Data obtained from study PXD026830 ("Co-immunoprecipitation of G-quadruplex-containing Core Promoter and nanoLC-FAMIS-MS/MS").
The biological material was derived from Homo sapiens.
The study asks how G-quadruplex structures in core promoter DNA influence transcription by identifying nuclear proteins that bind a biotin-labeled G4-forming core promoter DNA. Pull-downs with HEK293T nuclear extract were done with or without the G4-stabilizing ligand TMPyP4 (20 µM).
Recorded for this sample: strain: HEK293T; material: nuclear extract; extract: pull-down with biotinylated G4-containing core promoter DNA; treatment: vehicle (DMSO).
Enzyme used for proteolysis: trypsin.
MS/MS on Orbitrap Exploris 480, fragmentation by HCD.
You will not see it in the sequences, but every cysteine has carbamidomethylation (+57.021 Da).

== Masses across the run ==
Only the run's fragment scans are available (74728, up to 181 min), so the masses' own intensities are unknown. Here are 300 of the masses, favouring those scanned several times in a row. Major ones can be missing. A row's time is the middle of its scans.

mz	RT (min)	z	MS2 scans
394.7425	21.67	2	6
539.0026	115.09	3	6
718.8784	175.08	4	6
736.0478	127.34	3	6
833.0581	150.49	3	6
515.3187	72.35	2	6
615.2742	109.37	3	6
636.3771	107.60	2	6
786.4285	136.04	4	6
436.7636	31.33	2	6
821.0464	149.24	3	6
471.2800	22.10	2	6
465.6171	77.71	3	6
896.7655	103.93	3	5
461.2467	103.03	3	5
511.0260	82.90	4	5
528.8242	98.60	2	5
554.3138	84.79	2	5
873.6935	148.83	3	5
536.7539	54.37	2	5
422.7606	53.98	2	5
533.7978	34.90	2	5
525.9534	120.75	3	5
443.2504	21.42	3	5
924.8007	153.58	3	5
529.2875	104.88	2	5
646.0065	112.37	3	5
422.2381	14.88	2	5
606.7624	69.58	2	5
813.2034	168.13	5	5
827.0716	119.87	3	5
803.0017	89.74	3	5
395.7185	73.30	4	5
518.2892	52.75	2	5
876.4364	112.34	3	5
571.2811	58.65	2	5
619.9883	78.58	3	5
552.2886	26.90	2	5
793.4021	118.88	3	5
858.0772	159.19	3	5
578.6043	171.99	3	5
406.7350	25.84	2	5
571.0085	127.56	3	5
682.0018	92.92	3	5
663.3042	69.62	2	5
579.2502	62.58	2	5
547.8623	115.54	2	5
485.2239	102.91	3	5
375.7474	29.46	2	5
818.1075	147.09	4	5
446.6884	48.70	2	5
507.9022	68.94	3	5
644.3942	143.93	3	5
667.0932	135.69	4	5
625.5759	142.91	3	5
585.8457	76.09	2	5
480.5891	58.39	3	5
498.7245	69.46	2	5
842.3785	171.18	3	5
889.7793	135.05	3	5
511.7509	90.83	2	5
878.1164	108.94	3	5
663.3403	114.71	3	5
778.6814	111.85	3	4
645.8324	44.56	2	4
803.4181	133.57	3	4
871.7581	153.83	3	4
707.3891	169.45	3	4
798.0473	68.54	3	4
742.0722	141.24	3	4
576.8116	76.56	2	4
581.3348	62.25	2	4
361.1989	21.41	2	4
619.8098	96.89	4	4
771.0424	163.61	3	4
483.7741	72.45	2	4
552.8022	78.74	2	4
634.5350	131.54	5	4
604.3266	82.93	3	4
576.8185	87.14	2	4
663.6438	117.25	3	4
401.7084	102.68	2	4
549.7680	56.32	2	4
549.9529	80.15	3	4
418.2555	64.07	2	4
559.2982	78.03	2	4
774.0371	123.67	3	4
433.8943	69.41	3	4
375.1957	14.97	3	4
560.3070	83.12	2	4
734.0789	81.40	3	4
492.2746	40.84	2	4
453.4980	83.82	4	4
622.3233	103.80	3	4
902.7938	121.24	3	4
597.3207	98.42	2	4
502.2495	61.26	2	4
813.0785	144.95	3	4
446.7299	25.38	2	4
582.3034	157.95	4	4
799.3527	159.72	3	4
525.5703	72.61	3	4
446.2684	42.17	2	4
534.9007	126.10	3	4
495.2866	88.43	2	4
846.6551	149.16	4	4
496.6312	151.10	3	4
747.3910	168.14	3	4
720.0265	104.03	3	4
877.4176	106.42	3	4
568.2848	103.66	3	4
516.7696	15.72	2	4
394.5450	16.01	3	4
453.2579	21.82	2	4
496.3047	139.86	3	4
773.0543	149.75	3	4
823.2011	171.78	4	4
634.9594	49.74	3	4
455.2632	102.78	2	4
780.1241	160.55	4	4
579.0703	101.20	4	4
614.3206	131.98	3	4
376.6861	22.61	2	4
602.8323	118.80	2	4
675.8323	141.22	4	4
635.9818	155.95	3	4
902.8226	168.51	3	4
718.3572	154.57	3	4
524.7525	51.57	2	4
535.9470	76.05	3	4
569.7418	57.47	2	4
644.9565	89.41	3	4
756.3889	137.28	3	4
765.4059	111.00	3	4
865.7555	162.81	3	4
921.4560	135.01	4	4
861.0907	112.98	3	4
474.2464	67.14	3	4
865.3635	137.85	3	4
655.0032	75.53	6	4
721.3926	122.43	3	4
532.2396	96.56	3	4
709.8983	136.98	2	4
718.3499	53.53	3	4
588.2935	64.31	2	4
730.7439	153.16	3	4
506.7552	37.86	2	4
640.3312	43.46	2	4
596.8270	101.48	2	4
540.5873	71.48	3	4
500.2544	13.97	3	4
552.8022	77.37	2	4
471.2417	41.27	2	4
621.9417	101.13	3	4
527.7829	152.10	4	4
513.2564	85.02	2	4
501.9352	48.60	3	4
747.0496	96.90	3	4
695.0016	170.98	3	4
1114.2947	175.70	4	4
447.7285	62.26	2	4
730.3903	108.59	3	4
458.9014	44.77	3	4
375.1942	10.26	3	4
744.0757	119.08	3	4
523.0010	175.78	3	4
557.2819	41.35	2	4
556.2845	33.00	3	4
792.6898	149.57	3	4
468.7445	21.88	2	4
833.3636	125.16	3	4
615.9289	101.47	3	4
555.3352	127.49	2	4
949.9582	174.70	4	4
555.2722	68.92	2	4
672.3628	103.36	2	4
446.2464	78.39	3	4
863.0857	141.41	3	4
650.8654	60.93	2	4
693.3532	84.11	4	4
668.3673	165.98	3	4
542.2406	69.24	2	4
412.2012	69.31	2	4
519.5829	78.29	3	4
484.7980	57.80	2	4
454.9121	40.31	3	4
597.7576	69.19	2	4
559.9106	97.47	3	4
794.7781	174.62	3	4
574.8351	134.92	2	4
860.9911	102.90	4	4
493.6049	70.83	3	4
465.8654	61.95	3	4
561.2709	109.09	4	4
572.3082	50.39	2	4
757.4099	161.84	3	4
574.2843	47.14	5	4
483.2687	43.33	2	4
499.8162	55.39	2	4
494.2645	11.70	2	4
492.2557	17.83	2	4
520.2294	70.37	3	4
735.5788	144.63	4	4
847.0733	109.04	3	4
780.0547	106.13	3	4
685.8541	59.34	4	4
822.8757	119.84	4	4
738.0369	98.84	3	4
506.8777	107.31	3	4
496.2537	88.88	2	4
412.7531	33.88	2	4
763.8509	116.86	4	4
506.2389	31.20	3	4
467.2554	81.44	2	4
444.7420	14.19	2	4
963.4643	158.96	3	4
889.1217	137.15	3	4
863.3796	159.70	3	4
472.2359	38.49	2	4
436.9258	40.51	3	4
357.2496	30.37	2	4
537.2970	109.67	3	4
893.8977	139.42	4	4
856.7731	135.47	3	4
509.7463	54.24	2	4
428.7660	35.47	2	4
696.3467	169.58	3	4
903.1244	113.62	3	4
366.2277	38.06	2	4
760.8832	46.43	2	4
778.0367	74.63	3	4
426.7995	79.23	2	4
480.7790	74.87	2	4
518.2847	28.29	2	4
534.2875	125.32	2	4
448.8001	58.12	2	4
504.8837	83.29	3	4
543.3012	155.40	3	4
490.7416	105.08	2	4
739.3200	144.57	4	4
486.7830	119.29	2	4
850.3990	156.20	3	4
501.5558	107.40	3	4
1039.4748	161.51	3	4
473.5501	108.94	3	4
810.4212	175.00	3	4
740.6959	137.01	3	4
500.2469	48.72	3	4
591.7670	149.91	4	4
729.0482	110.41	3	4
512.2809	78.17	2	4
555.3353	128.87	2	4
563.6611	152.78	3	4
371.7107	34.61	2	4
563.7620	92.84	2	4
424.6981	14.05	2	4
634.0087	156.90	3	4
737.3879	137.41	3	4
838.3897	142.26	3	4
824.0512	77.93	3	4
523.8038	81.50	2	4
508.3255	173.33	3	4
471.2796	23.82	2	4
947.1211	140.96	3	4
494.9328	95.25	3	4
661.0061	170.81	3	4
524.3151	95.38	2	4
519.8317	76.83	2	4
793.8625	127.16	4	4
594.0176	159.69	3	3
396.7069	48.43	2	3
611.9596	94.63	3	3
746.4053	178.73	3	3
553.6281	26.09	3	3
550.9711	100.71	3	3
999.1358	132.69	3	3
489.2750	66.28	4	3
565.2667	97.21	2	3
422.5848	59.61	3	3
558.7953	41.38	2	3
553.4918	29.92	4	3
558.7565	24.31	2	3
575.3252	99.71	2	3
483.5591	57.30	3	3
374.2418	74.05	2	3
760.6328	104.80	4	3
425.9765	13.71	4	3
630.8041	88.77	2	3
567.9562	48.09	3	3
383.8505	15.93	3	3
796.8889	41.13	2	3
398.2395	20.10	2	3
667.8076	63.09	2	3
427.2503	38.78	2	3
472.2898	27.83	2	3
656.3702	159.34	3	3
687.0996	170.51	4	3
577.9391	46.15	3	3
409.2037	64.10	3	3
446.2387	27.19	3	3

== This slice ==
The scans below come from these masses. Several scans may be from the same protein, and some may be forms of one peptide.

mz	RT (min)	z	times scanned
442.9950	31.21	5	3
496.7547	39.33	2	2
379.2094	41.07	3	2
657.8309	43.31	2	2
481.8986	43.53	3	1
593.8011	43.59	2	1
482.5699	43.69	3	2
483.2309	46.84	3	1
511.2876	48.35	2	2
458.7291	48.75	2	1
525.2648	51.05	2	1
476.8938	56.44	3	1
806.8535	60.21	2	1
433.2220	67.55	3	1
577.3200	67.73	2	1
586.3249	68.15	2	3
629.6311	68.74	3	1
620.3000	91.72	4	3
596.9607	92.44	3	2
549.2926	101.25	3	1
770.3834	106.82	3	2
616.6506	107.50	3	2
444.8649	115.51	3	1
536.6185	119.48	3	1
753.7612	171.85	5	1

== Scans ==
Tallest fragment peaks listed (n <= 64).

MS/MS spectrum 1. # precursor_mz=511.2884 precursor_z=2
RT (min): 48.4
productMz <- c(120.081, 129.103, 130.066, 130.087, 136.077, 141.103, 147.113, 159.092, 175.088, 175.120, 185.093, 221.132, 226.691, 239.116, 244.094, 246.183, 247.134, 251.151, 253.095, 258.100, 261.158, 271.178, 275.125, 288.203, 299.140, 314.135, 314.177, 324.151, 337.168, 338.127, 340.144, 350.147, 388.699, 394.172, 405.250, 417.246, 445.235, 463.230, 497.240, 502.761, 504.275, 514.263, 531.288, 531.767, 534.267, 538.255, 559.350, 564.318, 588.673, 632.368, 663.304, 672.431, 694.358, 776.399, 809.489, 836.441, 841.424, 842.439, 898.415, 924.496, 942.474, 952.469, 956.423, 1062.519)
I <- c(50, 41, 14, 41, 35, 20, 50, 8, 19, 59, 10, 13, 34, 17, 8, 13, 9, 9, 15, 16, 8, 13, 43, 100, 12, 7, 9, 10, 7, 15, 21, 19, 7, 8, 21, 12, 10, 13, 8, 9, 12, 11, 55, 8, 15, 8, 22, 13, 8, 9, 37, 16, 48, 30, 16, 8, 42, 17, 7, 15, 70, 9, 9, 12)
Best hit: PDHLAELVK - high
Fragment ions: 129.10 = y1-H2O, 130.09 = y1-NH3, 147.11 = y1, 185.09 = a2, 246.18 = y2, 350.15 = b3, 388.70 = b7 2+, 405.25 = y7 2+, 463.23 = b4, 534.27 = b5, 559.35 = y5, 663.30 = b6, 672.43 = y6, 776.40 = b7, 809.49 = y7

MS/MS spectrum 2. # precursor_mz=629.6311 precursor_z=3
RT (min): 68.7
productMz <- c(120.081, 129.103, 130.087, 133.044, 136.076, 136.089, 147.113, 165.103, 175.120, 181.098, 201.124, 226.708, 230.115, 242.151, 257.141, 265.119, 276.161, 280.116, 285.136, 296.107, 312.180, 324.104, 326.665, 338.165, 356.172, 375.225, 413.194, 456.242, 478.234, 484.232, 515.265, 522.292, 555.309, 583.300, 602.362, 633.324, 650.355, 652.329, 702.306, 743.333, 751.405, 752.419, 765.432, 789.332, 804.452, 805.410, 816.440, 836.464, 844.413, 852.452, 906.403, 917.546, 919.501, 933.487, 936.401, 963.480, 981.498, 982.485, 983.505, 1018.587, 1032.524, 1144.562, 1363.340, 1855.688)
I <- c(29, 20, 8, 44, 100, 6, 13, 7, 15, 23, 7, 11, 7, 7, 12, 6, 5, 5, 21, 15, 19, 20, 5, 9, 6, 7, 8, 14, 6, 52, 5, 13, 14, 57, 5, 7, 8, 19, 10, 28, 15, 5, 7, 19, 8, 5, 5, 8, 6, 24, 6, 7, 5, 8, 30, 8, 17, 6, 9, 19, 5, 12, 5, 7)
Best hit: HFAGAVCYETTQFVEK - high
Fragment ions: 120.08 = imm(F), 129.10 = y1-H2O, 130.09 = y1-NH3, 133.04 = imm(C(cam)), 136.08 = imm(Y), 147.11 = y1, 230.12 = internal-TQ, 257.14 = a2, 285.14 = b2, 296.11 = internal-CY-CO, 324.10 = internal-CY, 338.17 = b3-H2O, 356.17 = b3, 375.23 = y3, 413.19 = b4, 478.23 = internal-TTQF, 484.23 = b5, 522.29 = y4, 555.31 = a6, 583.30 = b6, 633.32 = y5-NH3, 650.36 = y5, 743.33 = b7, 751.41 = y6, 852.45 = y7, 906.40 = b8, 963.48 = y8-H2O, 981.50 = y8, 1144.56 = y9

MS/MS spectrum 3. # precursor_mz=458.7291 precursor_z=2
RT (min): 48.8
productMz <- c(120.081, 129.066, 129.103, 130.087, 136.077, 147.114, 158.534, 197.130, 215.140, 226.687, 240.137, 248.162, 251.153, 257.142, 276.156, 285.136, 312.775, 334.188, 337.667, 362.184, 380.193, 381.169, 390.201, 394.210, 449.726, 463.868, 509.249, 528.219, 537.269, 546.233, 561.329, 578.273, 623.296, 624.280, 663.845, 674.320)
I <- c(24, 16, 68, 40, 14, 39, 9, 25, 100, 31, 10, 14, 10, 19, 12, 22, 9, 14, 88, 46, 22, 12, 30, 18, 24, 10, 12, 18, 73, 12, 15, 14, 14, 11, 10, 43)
Best hit: EIHFNEK - high
Fragment ions: 120.08 = imm(F), 129.10 = y1-H2O, 130.09 = y1-NH3, 147.11 = y1, 215.14 = a2, 251.15 = internal-IH, 257.14 = internal-HF-CO, 276.16 = y2, 285.14 = internal-HF, 337.67 = y5 2+, 362.18 = b3-H2O, 380.19 = b3, 390.20 = y3, 394.21 = y6 2+, 449.73 = p-H2O 2+, 509.25 = b4-H2O, 528.22 = internal-HFNE, 537.27 = y4, 623.30 = b5-H2O, 624.28 = b5-NH3, 674.32 = y5

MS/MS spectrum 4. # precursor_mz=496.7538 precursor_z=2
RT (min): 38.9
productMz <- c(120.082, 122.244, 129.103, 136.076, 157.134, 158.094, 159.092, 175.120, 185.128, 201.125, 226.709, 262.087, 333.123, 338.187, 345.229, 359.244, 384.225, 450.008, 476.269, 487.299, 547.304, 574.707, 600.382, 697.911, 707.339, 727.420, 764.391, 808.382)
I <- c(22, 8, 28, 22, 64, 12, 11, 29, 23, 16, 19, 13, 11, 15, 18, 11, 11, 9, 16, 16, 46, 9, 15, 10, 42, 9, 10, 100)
Best hit: AITCAMGIR - high
Fragment ions: 157.13 = a2, 158.09 = y1-NH3, 175.12 = y1, 185.13 = b2, 262.09 = internal-TC, 333.12 = internal-TCA, 345.23 = y3, 476.27 = y4, 547.30 = y5, 707.34 = y6, 808.38 = y7

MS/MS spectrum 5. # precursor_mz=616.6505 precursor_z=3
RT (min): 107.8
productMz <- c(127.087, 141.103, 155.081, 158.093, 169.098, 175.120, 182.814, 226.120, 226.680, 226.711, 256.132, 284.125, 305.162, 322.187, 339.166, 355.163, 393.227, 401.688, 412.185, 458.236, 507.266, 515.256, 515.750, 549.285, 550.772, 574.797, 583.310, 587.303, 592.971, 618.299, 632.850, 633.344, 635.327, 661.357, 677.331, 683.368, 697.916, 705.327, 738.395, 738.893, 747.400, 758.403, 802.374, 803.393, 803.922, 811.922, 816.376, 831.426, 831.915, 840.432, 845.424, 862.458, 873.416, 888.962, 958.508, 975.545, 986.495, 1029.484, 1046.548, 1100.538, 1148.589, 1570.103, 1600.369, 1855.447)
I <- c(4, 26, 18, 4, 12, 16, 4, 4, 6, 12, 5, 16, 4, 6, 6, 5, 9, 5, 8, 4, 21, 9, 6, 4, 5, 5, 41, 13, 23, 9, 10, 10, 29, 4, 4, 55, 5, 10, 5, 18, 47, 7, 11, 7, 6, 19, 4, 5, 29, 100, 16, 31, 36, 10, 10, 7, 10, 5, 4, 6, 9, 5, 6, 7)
Best hit: none found

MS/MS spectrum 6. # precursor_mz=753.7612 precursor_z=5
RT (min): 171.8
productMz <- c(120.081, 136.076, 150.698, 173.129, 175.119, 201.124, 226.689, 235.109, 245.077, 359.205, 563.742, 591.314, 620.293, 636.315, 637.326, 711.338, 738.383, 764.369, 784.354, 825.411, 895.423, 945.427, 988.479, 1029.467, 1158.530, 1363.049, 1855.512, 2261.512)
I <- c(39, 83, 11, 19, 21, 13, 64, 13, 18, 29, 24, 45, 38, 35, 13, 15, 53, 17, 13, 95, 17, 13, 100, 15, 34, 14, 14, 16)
Best hit: MTSHHFEGAQILSQLQCSGMVSVLDLMQGGYPSR - low
Fragment ions: 120.08 = imm(F), 136.08 = imm(Y), 175.12 = y1, 359.21 = y3, 563.74 = b10 2+, 620.29 = b11 2+, 636.32 = y6, 711.34 = b13-H2O 2+, 764.37 = y7, 895.42 = y8

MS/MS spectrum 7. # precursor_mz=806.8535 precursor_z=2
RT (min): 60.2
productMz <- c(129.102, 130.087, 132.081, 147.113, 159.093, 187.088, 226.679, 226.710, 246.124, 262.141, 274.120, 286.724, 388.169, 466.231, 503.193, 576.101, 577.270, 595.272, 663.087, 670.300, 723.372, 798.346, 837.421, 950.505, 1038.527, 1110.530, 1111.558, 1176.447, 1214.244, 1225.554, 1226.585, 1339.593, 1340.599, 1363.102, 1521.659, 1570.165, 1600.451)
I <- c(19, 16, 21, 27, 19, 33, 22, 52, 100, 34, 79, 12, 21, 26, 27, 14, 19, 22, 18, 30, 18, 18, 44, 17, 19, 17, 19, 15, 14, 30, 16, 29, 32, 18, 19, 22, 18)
Best hit: SWNDCLNKEGFDK - high
Fragment ions: 129.10 = y1-H2O, 130.09 = y1-NH3, 147.11 = y1, 159.09 = imm(W), 246.12 = a2, 262.14 = y2, 274.12 = b2, 388.17 = b3, 466.23 = y4, 503.19 = b4, 577.27 = y5-H2O, 595.27 = y5, 670.30 = y11 2+, 723.37 = y6, 798.35 = p-NH3 2+, 837.42 = y7, 950.51 = y8, 1110.53 = y9, 1225.55 = y10, 1339.59 = y11, 1340.60 = y11 M+1

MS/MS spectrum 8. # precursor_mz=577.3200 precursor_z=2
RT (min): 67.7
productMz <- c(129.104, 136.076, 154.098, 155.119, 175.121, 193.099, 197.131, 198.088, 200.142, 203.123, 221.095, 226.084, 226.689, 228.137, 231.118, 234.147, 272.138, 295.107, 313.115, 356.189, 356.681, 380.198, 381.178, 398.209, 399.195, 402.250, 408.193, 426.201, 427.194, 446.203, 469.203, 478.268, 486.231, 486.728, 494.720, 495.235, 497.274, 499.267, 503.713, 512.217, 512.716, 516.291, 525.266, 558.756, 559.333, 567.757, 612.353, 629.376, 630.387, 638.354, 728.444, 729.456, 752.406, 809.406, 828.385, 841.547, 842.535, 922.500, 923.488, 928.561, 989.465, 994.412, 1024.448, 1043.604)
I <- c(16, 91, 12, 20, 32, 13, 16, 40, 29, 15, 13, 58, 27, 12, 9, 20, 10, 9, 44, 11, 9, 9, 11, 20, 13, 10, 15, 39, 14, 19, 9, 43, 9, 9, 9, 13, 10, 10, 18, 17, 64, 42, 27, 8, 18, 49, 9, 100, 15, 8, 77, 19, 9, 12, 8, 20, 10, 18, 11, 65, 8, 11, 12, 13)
Best hit: QD(-18.01)SLVINLNR - fairly high
Fragment ions: 175.12 = y1, 198.09 = a2, 200.14 = internal-IN-CO, 226.08 = b2, 228.14 = internal-IN, 272.14 = y2-NH3, 295.11 = b3-H2O, 313.12 = b3, 402.25 = y3, 408.19 = b4-H2O, 426.20 = b4, 497.27 = a5, 499.27 = y4-NH3, 516.29 = y4, 525.27 = b5, 612.35 = y5-NH3, 629.38 = y5, 638.35 = b6, 728.44 = y6, 752.41 = b7, 928.56 = y8

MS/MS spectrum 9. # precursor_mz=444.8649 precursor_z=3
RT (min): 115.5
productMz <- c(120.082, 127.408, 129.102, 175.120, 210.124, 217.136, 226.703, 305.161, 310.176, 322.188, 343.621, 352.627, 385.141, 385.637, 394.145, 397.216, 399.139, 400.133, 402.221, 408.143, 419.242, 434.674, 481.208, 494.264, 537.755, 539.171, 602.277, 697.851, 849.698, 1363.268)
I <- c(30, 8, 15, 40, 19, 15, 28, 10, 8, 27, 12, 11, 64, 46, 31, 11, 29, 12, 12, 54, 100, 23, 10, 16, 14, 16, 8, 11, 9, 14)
Best hit: EELEFEVPFR and a calcium ion in place of two protons (+37.947 Da), position not fixed by the fragments - fairly high
Fragment ions: 120.08 = imm(F), 175.12 = y1, 210.12 = y3 2+, 305.16 = y2-NH3, 322.19 = y2, 402.22 = y3-NH3, 419.24 = y3, 481.21 = y7 2+, 537.76 = y8 2+, 539.17 = b4, 602.28 = y9 2+

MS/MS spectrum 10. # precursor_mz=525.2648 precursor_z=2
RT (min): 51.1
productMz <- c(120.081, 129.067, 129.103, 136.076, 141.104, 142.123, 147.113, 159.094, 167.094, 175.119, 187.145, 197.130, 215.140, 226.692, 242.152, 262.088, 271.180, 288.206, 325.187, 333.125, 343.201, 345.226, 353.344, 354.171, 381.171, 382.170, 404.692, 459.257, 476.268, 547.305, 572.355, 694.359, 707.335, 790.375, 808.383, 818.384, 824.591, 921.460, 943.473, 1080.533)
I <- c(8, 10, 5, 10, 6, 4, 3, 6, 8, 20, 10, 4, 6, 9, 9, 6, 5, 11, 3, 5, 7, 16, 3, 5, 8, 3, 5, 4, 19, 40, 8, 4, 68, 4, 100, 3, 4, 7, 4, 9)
Against scan 4, this peptide measures about 57.02 Da heavier. Shared peaks include that scan's y1, y3, y4, y5, y6 and y7. Moved by the same mass: scan 4's b2 to 242.15 (b3 here).
Best hit: GAITCAMGIR - high
Fragment ions: 129.07 = b2, 175.12 = y1, 187.15 = internal-IT-CO, 197.13 = internal-IT-H2O, 215.14 = internal-IT, 242.15 = b3, 262.09 = internal-TC, 271.18 = y2-NH3, 288.21 = y2, 325.19 = b4-H2O, 333.13 = internal-TCA, 343.20 = b4, 345.23 = y3, 354.17 = y6 2+, 404.69 = y7 2+, 476.27 = y4, 547.31 = y5, 707.34 = y6, 790.38 = y7-H2O, 808.38 = y7, 921.46 = y8

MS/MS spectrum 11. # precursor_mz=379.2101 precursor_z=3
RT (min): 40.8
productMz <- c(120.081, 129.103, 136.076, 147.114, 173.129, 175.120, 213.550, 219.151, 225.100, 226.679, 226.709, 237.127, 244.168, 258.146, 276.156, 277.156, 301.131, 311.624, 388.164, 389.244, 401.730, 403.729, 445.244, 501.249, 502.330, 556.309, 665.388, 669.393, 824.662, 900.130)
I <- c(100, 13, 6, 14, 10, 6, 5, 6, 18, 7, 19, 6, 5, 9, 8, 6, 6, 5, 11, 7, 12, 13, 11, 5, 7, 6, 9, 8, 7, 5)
Best hit: FVSHYLLEK - high
Fragment ions: 120.08 = imm(F), 129.10 = y1-H2O, 136.08 = imm(Y), 147.11 = y1, 219.15 = a2, 225.10 = internal-SH, 258.15 = y2-H2O, 276.16 = y2, 277.16 = internal-YL, 301.13 = internal-HY, 388.16 = internal-SHY, 389.24 = y3, 401.73 = y6 2+, 445.24 = y7 2+, 501.25 = internal-SHYL, 502.33 = y4, 665.39 = y5

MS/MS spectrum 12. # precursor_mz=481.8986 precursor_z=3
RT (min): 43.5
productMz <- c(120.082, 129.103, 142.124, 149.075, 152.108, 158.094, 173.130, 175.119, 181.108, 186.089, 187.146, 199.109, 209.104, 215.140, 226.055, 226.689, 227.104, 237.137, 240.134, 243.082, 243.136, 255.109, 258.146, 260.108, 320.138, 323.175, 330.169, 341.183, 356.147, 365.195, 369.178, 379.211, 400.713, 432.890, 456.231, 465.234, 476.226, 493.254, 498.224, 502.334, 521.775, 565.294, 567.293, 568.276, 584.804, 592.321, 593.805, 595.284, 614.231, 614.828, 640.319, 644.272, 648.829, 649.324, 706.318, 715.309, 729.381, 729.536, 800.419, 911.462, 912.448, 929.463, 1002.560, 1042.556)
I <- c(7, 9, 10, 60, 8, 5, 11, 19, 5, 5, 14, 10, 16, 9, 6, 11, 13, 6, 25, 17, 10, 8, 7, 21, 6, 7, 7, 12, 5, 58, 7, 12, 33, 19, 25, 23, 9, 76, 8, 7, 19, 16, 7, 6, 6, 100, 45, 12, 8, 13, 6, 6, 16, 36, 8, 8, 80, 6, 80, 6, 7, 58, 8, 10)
Best hit: unknown

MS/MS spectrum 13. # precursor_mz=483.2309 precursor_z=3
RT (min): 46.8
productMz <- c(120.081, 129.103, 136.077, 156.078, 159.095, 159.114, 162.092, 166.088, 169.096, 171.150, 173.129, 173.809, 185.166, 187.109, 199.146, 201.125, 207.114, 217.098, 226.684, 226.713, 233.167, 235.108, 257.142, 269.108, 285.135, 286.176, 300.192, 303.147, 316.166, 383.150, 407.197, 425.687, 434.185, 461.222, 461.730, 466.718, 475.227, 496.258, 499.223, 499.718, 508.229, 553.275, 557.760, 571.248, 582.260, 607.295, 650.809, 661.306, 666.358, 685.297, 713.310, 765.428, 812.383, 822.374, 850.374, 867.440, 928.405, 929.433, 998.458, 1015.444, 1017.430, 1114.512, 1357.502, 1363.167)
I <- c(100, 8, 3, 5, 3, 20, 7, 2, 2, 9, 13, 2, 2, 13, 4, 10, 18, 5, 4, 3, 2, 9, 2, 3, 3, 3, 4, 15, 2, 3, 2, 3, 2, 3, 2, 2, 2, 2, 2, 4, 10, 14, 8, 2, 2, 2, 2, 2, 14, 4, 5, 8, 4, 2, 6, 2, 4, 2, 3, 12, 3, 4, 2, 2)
Best hit: FSVVSDKNHMHF - high
Fragment ions: 120.08 = imm(F), 159.11 = internal-SV-CO, 166.09 = y1, 169.10 = internal-SV-H2O, 171.15 = internal-VV-CO, 187.11 = internal-SV, 199.15 = internal-VV, 207.11 = a2, 217.10 = b2-H2O, 235.11 = b2, 269.11 = internal-HM, 285.14 = y2-H2O, 286.18 = internal-SVV, 303.15 = y2, 316.17 = b3-H2O, 383.15 = internal-NHM, 407.20 = y6 2+, 434.19 = y3, 499.22 = y8-H2O 2+, 499.72 = y8-NH3 2+, 508.23 = y8 2+, 557.76 = y9 2+, 571.25 = y4, 607.30 = y10 2+, 650.81 = y11 2+, 685.30 = y5, 928.41 = y7, 1015.44 = y8, 1114.51 = y9

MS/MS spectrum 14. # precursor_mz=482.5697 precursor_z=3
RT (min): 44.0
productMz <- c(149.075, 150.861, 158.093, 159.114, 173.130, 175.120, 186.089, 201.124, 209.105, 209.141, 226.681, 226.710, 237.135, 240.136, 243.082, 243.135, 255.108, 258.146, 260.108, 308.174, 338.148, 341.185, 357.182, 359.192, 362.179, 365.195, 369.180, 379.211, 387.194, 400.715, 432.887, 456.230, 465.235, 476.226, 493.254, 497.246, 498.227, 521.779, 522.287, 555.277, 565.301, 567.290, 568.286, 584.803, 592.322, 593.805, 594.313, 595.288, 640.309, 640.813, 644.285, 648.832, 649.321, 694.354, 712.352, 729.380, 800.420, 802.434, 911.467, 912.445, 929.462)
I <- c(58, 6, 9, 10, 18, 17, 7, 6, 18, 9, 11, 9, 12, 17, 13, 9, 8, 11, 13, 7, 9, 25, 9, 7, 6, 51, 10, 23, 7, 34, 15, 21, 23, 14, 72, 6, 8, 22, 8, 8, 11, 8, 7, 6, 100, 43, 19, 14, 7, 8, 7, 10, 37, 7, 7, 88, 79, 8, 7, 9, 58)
Best hit: MQGSLEAHVNGFR - high
Fragment ions: 158.09 = y1-NH3, 173.13 = internal-SL-CO, 175.12 = y1, 186.09 = internal-QG, 201.12 = internal-SL, 209.11 = internal-AH, 209.14 = internal-HV-CO, 237.14 = internal-HV, 240.14 = internal-GSL-H2O, 243.08 = b2-NH3, 243.14 = internal-LE, 258.15 = internal-GSL, 260.11 = b2, 308.17 = internal-AHV, 338.15 = internal-EAH, 365.20 = y6 2+, 379.21 = y3, 400.72 = y7 2+, 456.23 = y8-H2O 2+, 465.24 = y8 2+, 476.23 = y4-NH3, 493.25 = y4, 521.78 = y9 2+, 584.80 = y11-H2O 2+, 592.32 = y5, 593.81 = y11 2+, 648.83 = y12-H2O 2+, 649.32 = y12-NH3 2+, 712.35 = y6-NH3, 729.38 = y6, 800.42 = y7, 929.46 = y8

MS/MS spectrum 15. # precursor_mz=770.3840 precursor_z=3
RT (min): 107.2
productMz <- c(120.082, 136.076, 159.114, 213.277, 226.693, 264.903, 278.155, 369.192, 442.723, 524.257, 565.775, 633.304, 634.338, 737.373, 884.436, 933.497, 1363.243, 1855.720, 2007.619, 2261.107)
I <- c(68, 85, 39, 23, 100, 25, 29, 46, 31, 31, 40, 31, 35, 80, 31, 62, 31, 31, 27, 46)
Best hit: RHTDVQFYTEVGEITTDLGK - fairly high
Fragment ions: 120.08 = imm(F), 136.08 = imm(Y), 159.11 = y3 2+, 369.19 = b6 2+, 442.72 = b7 2+, 524.26 = b8 2+, 565.78 = b9-H2O 2+, 634.34 = y6, 737.37 = b6, 884.44 = b7, 933.50 = y9

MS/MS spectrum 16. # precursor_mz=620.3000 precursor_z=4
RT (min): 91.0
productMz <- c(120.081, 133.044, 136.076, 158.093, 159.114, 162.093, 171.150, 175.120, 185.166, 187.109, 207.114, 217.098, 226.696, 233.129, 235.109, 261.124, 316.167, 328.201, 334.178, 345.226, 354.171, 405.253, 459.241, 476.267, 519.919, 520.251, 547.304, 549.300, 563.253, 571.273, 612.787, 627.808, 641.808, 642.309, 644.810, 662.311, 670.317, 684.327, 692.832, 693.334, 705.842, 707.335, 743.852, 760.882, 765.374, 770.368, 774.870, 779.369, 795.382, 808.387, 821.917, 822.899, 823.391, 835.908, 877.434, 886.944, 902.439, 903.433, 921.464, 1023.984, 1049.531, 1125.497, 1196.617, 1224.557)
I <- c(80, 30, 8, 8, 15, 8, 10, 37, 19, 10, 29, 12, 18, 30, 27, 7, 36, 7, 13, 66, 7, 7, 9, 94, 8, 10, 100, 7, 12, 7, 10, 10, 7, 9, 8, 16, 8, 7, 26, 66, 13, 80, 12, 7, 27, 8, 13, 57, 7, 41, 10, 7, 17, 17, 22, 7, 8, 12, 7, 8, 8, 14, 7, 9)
Against scan 10, the neutral mass is about 1428.66 Da heavier. Shared peaks include scan 10's y1, y3, y4, y5, y6, y6 2+, y7 and y8.
Best hit: FSVVSDKNHMHFGAITCAMGIR - high
Fragment ions: 120.08 = imm(F), 133.04 = imm(C(cam)), 158.09 = y1-NH3, 159.11 = internal-SV-CO, 175.12 = y1, 187.11 = internal-SV, 207.11 = a2, 217.10 = b2-H2O, 235.11 = b2, 316.17 = b3-H2O, 328.20 = y3-NH3, 334.18 = b3, 345.23 = y3, 354.17 = y6 2+, 459.24 = y4-NH3, 476.27 = y4, 519.92 = b14 3+, 520.25 = b14 3+ M+1, 547.30 = y5, 641.81 = b11 2+, 642.31 = b11 2+ M+1, 707.34 = y6, 743.85 = b13 2+, 770.37 = b14-H2O 2+, 779.37 = b14 2+, 808.39 = y7, 835.91 = b15 2+, 921.46 = y8, 1049.53 = y10

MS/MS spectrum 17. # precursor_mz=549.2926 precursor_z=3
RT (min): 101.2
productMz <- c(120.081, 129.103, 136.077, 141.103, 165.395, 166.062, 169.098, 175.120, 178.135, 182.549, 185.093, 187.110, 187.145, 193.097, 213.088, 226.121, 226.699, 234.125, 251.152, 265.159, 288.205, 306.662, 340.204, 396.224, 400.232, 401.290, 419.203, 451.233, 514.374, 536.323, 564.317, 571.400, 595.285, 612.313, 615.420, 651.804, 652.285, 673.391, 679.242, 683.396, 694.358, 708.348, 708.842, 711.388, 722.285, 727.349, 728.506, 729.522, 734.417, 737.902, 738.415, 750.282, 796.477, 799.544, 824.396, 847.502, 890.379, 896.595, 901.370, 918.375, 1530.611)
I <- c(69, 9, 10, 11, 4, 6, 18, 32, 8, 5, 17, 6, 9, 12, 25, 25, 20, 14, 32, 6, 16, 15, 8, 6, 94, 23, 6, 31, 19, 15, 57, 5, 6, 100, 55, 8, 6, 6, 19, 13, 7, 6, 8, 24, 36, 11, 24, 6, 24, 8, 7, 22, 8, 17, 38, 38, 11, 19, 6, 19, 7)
Best hit: GNENANGAPAITLLIR, carrying a sodium ion in place of a proton (+21.982 Da) at an undetermined site - fairly high
Fragment ions: 175.12 = y1, 226.12 = internal-GAP, 288.21 = y2, 401.29 = y3, 514.37 = y4, 615.42 = y5, 679.24 = b7, 722.29 = a8, 728.51 = y6, 737.90 = y14 2+, 750.28 = b8, 799.54 = y7, 890.38 = a10, 896.60 = y8, 918.38 = b10

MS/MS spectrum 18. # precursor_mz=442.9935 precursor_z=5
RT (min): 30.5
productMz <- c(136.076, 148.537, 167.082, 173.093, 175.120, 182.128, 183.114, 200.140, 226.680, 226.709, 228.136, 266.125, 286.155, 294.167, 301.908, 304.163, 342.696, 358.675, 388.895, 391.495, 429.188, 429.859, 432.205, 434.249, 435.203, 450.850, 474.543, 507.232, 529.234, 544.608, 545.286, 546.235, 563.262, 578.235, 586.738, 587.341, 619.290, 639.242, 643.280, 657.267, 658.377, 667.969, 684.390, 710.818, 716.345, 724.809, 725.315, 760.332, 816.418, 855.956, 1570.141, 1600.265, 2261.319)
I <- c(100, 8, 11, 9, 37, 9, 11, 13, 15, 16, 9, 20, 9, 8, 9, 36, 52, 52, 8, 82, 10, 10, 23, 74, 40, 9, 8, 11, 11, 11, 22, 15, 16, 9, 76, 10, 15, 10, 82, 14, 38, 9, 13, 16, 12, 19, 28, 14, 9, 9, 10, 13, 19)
Best hit: HQHMHDRDDLYAEQMER - high
Fragment ions: 136.08 = imm(Y), 175.12 = y1, 266.13 = b2, 286.16 = y2-H2O, 304.16 = y2, 391.50 = b9 3+, 429.19 = b10 3+, 435.20 = y3, 546.24 = y4-NH3, 563.26 = y4, 586.74 = b9 2+, 643.28 = b10 2+, 724.81 = b11 2+, 725.32 = b11 2+ M+1, 760.33 = b12 2+

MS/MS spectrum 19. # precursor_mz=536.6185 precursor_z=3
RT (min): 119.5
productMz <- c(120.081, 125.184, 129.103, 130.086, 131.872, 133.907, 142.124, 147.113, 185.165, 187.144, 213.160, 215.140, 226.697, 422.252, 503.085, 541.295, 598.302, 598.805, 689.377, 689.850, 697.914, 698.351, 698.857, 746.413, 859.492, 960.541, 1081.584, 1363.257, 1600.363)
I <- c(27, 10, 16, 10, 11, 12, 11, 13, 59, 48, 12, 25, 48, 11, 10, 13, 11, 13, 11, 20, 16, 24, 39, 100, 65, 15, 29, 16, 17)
Best hit: IVEANPLLEAFGNAK + a sodium ion in place of a proton (+21.982 Da) (site open) - low
Fragment ions: 120.08 = imm(F), 129.10 = y1-H2O, 130.09 = y1-NH3, 147.11 = y1, 185.17 = a2, 213.16 = b2, 541.30 = y10 2+, 598.30 = y11 2+, 598.81 = y11 2+ M+1, 698.35 = y13 2+, 698.86 = y13 2+ M+1, 1081.58 = y10

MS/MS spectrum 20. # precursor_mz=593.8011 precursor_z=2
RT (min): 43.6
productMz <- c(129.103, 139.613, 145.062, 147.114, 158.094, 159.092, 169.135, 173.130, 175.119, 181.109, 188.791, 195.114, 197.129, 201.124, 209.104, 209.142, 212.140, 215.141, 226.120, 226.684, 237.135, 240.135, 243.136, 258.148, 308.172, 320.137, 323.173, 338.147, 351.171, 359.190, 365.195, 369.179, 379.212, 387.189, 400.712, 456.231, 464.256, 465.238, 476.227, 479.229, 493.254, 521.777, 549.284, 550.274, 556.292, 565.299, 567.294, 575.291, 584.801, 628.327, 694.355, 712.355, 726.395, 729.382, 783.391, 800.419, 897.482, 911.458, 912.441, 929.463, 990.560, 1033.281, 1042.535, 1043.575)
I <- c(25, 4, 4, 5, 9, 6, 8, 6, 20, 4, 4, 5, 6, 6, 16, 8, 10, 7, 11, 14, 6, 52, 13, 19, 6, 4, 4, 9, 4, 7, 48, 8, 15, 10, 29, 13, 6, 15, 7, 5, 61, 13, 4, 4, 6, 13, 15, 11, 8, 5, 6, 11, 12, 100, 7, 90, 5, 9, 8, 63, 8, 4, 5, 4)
Against scan 14, the neutral mass is about 259.10 Da lighter. The peaks in common include that scan's y4, y6, y6 2+, y7, y7 2+, y8, y8 2+ and y9 2+.
Best hit: GSLEAHVNGFR - high
Fragment ions: 145.06 = b2, 158.09 = y1-NH3, 173.13 = internal-SL-CO, 175.12 = y1, 181.11 = internal-AH-CO, 201.12 = internal-SL, 209.10 = internal-AH, 209.14 = internal-HV-CO, 215.14 = internal-LE-CO, 237.14 = internal-HV, 240.14 = b3-H2O, 243.14 = internal-LE, 258.15 = b3, 308.17 = internal-AHV, 320.14 = internal-EAH-H2O, 338.15 = internal-EAH, 365.20 = y6 2+, 369.18 = b4-H2O, 379.21 = y3, 387.19 = b4, 400.71 = y7 2+, 456.23 = y8-H2O 2+, 465.24 = y8 2+, 476.23 = y4-NH3, 493.25 = y4, 521.78 = y9 2+, 556.29 = y10-H2O 2+, 565.30 = y10 2+, 575.29 = y5-NH3, 584.80 = p-H2O 2+, 694.36 = b7, 712.36 = y6-NH3, 729.38 = y6, 783.39 = y7-NH3, 800.42 = y7, 911.46 = y8-H2O, 912.44 = y8-NH3, 929.46 = y8, 1042.54 = y9

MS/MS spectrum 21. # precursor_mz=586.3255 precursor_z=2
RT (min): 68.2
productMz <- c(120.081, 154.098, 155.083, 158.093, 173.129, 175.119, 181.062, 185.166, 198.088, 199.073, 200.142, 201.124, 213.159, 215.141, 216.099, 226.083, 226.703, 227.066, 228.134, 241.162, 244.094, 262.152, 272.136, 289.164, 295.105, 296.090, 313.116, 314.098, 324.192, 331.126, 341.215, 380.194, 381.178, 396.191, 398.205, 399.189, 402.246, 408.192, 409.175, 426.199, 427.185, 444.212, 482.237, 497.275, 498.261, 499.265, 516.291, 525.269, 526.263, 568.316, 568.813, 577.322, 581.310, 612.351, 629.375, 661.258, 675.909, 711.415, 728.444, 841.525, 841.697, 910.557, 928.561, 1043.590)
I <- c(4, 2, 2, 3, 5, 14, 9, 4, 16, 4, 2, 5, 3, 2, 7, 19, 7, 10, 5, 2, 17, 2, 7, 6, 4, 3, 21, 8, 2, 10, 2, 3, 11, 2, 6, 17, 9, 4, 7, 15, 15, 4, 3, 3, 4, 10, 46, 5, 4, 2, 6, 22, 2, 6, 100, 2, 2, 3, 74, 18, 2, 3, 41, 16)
Relative to scan 8, this peptide measures about 18.01 Da heavier. Recurring here: that scan's y1, y3, y4, y5, y6 and y8. Shifted by that mass: that scan's b2 to 244.09, b3 to 331.13, b4 to 444.21.
Best hit: QDSLVINLNR - high
Fragment ions: 158.09 = y1-NH3, 173.13 = internal-SL-CO, 175.12 = y1, 185.17 = internal-LV-CO, 200.14 = internal-IN-CO, 201.12 = internal-SL, 213.16 = internal-LV, 216.10 = a2, 226.08 = b2-H2O, 227.07 = b2-NH3, 228.13 = internal-IN, 244.09 = b2, 272.14 = y2-NH3, 289.16 = y2, 313.12 = b3-H2O, 314.10 = b3-NH3, 331.13 = b3, 402.25 = y3, 426.20 = b4-H2O, 427.19 = b4-NH3, 444.21 = b4, 499.27 = y4-NH3, 516.29 = y4, 525.27 = b5-H2O, 577.32 = p-H2O 2+, 612.35 = y5-NH3, 629.38 = y5, 711.42 = y6-NH3, 728.44 = y6, 841.53 = y7, 910.56 = y8-H2O, 928.56 = y8, 1043.59 = y9

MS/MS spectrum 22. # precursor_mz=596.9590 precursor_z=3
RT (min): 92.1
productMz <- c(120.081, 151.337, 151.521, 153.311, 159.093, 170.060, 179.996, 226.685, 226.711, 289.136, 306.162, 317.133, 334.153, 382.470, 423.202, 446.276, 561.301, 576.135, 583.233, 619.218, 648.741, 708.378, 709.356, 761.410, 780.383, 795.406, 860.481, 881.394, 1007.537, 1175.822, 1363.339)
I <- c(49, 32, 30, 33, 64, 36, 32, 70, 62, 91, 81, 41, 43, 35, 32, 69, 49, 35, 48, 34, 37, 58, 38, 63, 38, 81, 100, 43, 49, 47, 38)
Best hit: VHGECIANLSFDITGR - fairly high
Fragment ions: 120.08 = imm(F), 423.20 = b4, 446.28 = y4, 561.30 = y5, 583.23 = b5, 708.38 = y6, 795.41 = y7, 881.39 = b8

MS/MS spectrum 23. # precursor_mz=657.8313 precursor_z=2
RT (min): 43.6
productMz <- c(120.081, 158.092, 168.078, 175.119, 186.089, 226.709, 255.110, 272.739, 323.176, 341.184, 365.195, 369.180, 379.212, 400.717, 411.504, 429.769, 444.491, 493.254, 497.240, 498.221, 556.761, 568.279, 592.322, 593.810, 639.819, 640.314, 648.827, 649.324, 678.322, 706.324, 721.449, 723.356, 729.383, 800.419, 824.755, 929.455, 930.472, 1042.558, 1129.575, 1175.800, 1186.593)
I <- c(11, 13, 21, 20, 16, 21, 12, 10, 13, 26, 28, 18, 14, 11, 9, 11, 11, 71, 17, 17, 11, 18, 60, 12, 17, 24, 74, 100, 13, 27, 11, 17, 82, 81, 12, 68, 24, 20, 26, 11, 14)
Relative to scan 20, this peptide measures about 128.06 Da heavier. Recurring here: that scan's y3, y4, y6, y6 2+, y7, y7 2+, y8 and y9.
Best hit: QGSLEAHVNGFR - high
Fragment ions: 120.08 = imm(F), 158.09 = a2, 168.08 = b2-H2O, 175.12 = y1, 186.09 = b2, 255.11 = b3-H2O, 365.20 = y6 2+, 369.18 = b4-NH3, 379.21 = y3, 400.72 = y7 2+, 493.25 = y4, 497.24 = b10 2+, 498.22 = b5-NH3, 568.28 = b6-H2O, 592.32 = y5, 593.81 = y11 2+, 648.83 = p-H2O 2+, 649.32 = p-NH3 2+, 706.32 = b7-NH3, 723.36 = b7, 729.38 = y6, 800.42 = y7, 929.46 = y8, 1042.56 = y9, 1129.58 = y10, 1186.59 = y11

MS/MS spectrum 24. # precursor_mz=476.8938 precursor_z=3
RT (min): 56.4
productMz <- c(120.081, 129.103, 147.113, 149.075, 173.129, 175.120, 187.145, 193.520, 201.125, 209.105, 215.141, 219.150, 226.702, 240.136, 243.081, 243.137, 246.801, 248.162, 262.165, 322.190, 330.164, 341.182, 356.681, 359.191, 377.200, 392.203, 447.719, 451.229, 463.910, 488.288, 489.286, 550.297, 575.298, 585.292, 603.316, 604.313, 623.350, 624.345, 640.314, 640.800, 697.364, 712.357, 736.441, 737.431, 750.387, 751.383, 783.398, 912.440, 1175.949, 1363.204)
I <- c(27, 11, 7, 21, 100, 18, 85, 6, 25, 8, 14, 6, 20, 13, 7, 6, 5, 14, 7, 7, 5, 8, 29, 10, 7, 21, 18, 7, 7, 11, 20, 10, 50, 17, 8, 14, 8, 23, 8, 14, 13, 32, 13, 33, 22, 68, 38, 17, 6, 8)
Against scan 14, the neutral mass is about 17.03 Da lighter. The peaks in common include scan 14's y1. Shifted by that mass, divided by the ion's charge: that scan's y5 to 575.30, y6 to 712.36, y6 2+ to 356.68, y7 to 783.40, y7 2+ to 392.20.
Best hit: MQGSLEAHVN(-17.03)GFR - medium
Fragment ions: 120.08 = imm(F), 175.12 = y1, 243.08 = b2-NH3, 322.19 = y2, 356.68 = y6 2+, 392.20 = y7 2+, 447.72 = y8-H2O 2+, 575.30 = y5, 585.29 = y11 2+, 640.31 = y12-H2O 2+, 640.80 = y12-NH3 2+, 712.36 = y6, 783.40 = y7, 912.44 = y8

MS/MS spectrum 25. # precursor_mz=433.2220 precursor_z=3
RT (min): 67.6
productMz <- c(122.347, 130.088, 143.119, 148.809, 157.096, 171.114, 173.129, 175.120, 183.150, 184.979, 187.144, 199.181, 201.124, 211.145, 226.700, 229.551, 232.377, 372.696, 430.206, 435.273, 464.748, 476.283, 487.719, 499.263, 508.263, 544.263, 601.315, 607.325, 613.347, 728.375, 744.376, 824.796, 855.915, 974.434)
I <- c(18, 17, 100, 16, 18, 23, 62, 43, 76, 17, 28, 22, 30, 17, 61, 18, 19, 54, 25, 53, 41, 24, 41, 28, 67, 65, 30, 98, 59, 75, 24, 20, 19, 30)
Best hit: PLLDDHGDFIR - high
Fragment ions: 175.12 = y1, 183.15 = a2, 211.15 = b2, 372.70 = y6 2+, 430.21 = y7 2+, 435.27 = y3, 487.72 = y8 2+, 544.26 = y9 2+, 607.33 = y5, 744.38 = y6, 974.43 = y8

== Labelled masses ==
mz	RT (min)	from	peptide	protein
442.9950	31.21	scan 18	HQHMHDRDDLYAEQMER	SUPT16H
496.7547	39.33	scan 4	AITCAMGIR	SUPT16H
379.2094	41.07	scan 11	FVSHYLLEK	MYO6
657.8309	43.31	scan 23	QGSLEAHVNGFR	SUPT16H
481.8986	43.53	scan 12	unassigned	-
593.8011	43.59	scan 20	GSLEAHVNGFR	SUPT16H
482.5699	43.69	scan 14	MQGSLEAHVNGFR	SUPT16H
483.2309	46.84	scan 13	FSVVSDKNHMHF	SUPT16H
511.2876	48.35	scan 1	PDHLAELVK	MYO6
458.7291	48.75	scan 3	EIHFNEK	MYO6
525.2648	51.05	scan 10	GAITCAMGIR	SUPT16H
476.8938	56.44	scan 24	MQGSLEAHVN(-17.03)GFR (uncertain)	SUPT16H, if the peptide is right
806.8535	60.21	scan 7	SWNDCLNKEGFDK	SUPT16H
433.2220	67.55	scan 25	PLLDDHGDFIR	MYO6
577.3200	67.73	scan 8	QD(-18.01)SLVINLNR	SUPT16H
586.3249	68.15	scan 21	QDSLVINLNR	SUPT16H
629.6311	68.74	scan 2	HFAGAVCYETTQFVEK	MYO6
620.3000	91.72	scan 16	FSVVSDKNHMHFGAITCAMGIR	SUPT16H
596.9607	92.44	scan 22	VHGECIANLSFDITGR	TBL2
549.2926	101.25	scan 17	GNENANGAPAITLLIR plus a sodium ion in place of a proton (+21.982 Da), site not determined	SUPT16H
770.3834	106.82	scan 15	RHTDVQFYTEVGEITTDLGK	SUPT16H
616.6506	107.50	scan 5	unassigned	-
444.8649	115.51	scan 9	EELEFEVPFR + a calcium ion in place of two protons (+37.947 Da) (site open)	SUPT16H
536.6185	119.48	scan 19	IVEANPLLEAFGNAK with a sodium ion in place of a proton (+21.982 Da) (unlocalised) (only a guess)	MYO6, if the peptide is right
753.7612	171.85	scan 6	MTSHHFEGAQILSQLQCSGMVSVLDLMQGGYPSR (uncertain)	MYO6, if the peptide is right

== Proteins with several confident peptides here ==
- Scans 1, 2, 3, 11 and 25: 5 peptides of Unconventional myosin-VI (MYO6, Q9UM54). These scans cover residues 211-217, 224-232, 309-319, 581-596 and 774-782 of its 1294 residues. Scans 6 and 19 may belong here too.
- Scans 4, 7, 8, 9, 10, 13, 14, 15, 16, 17, 18, 20, 21 and 23: 13 peptides of FACT complex subunit SPT16 (SUPT16H, Q9Y5B9). These scans cover residues 93-108, 149-161, 257-278, 648-657, 676-688, 734-770 and 793-802 of its 1047 residues. Scan 24 may belong here too.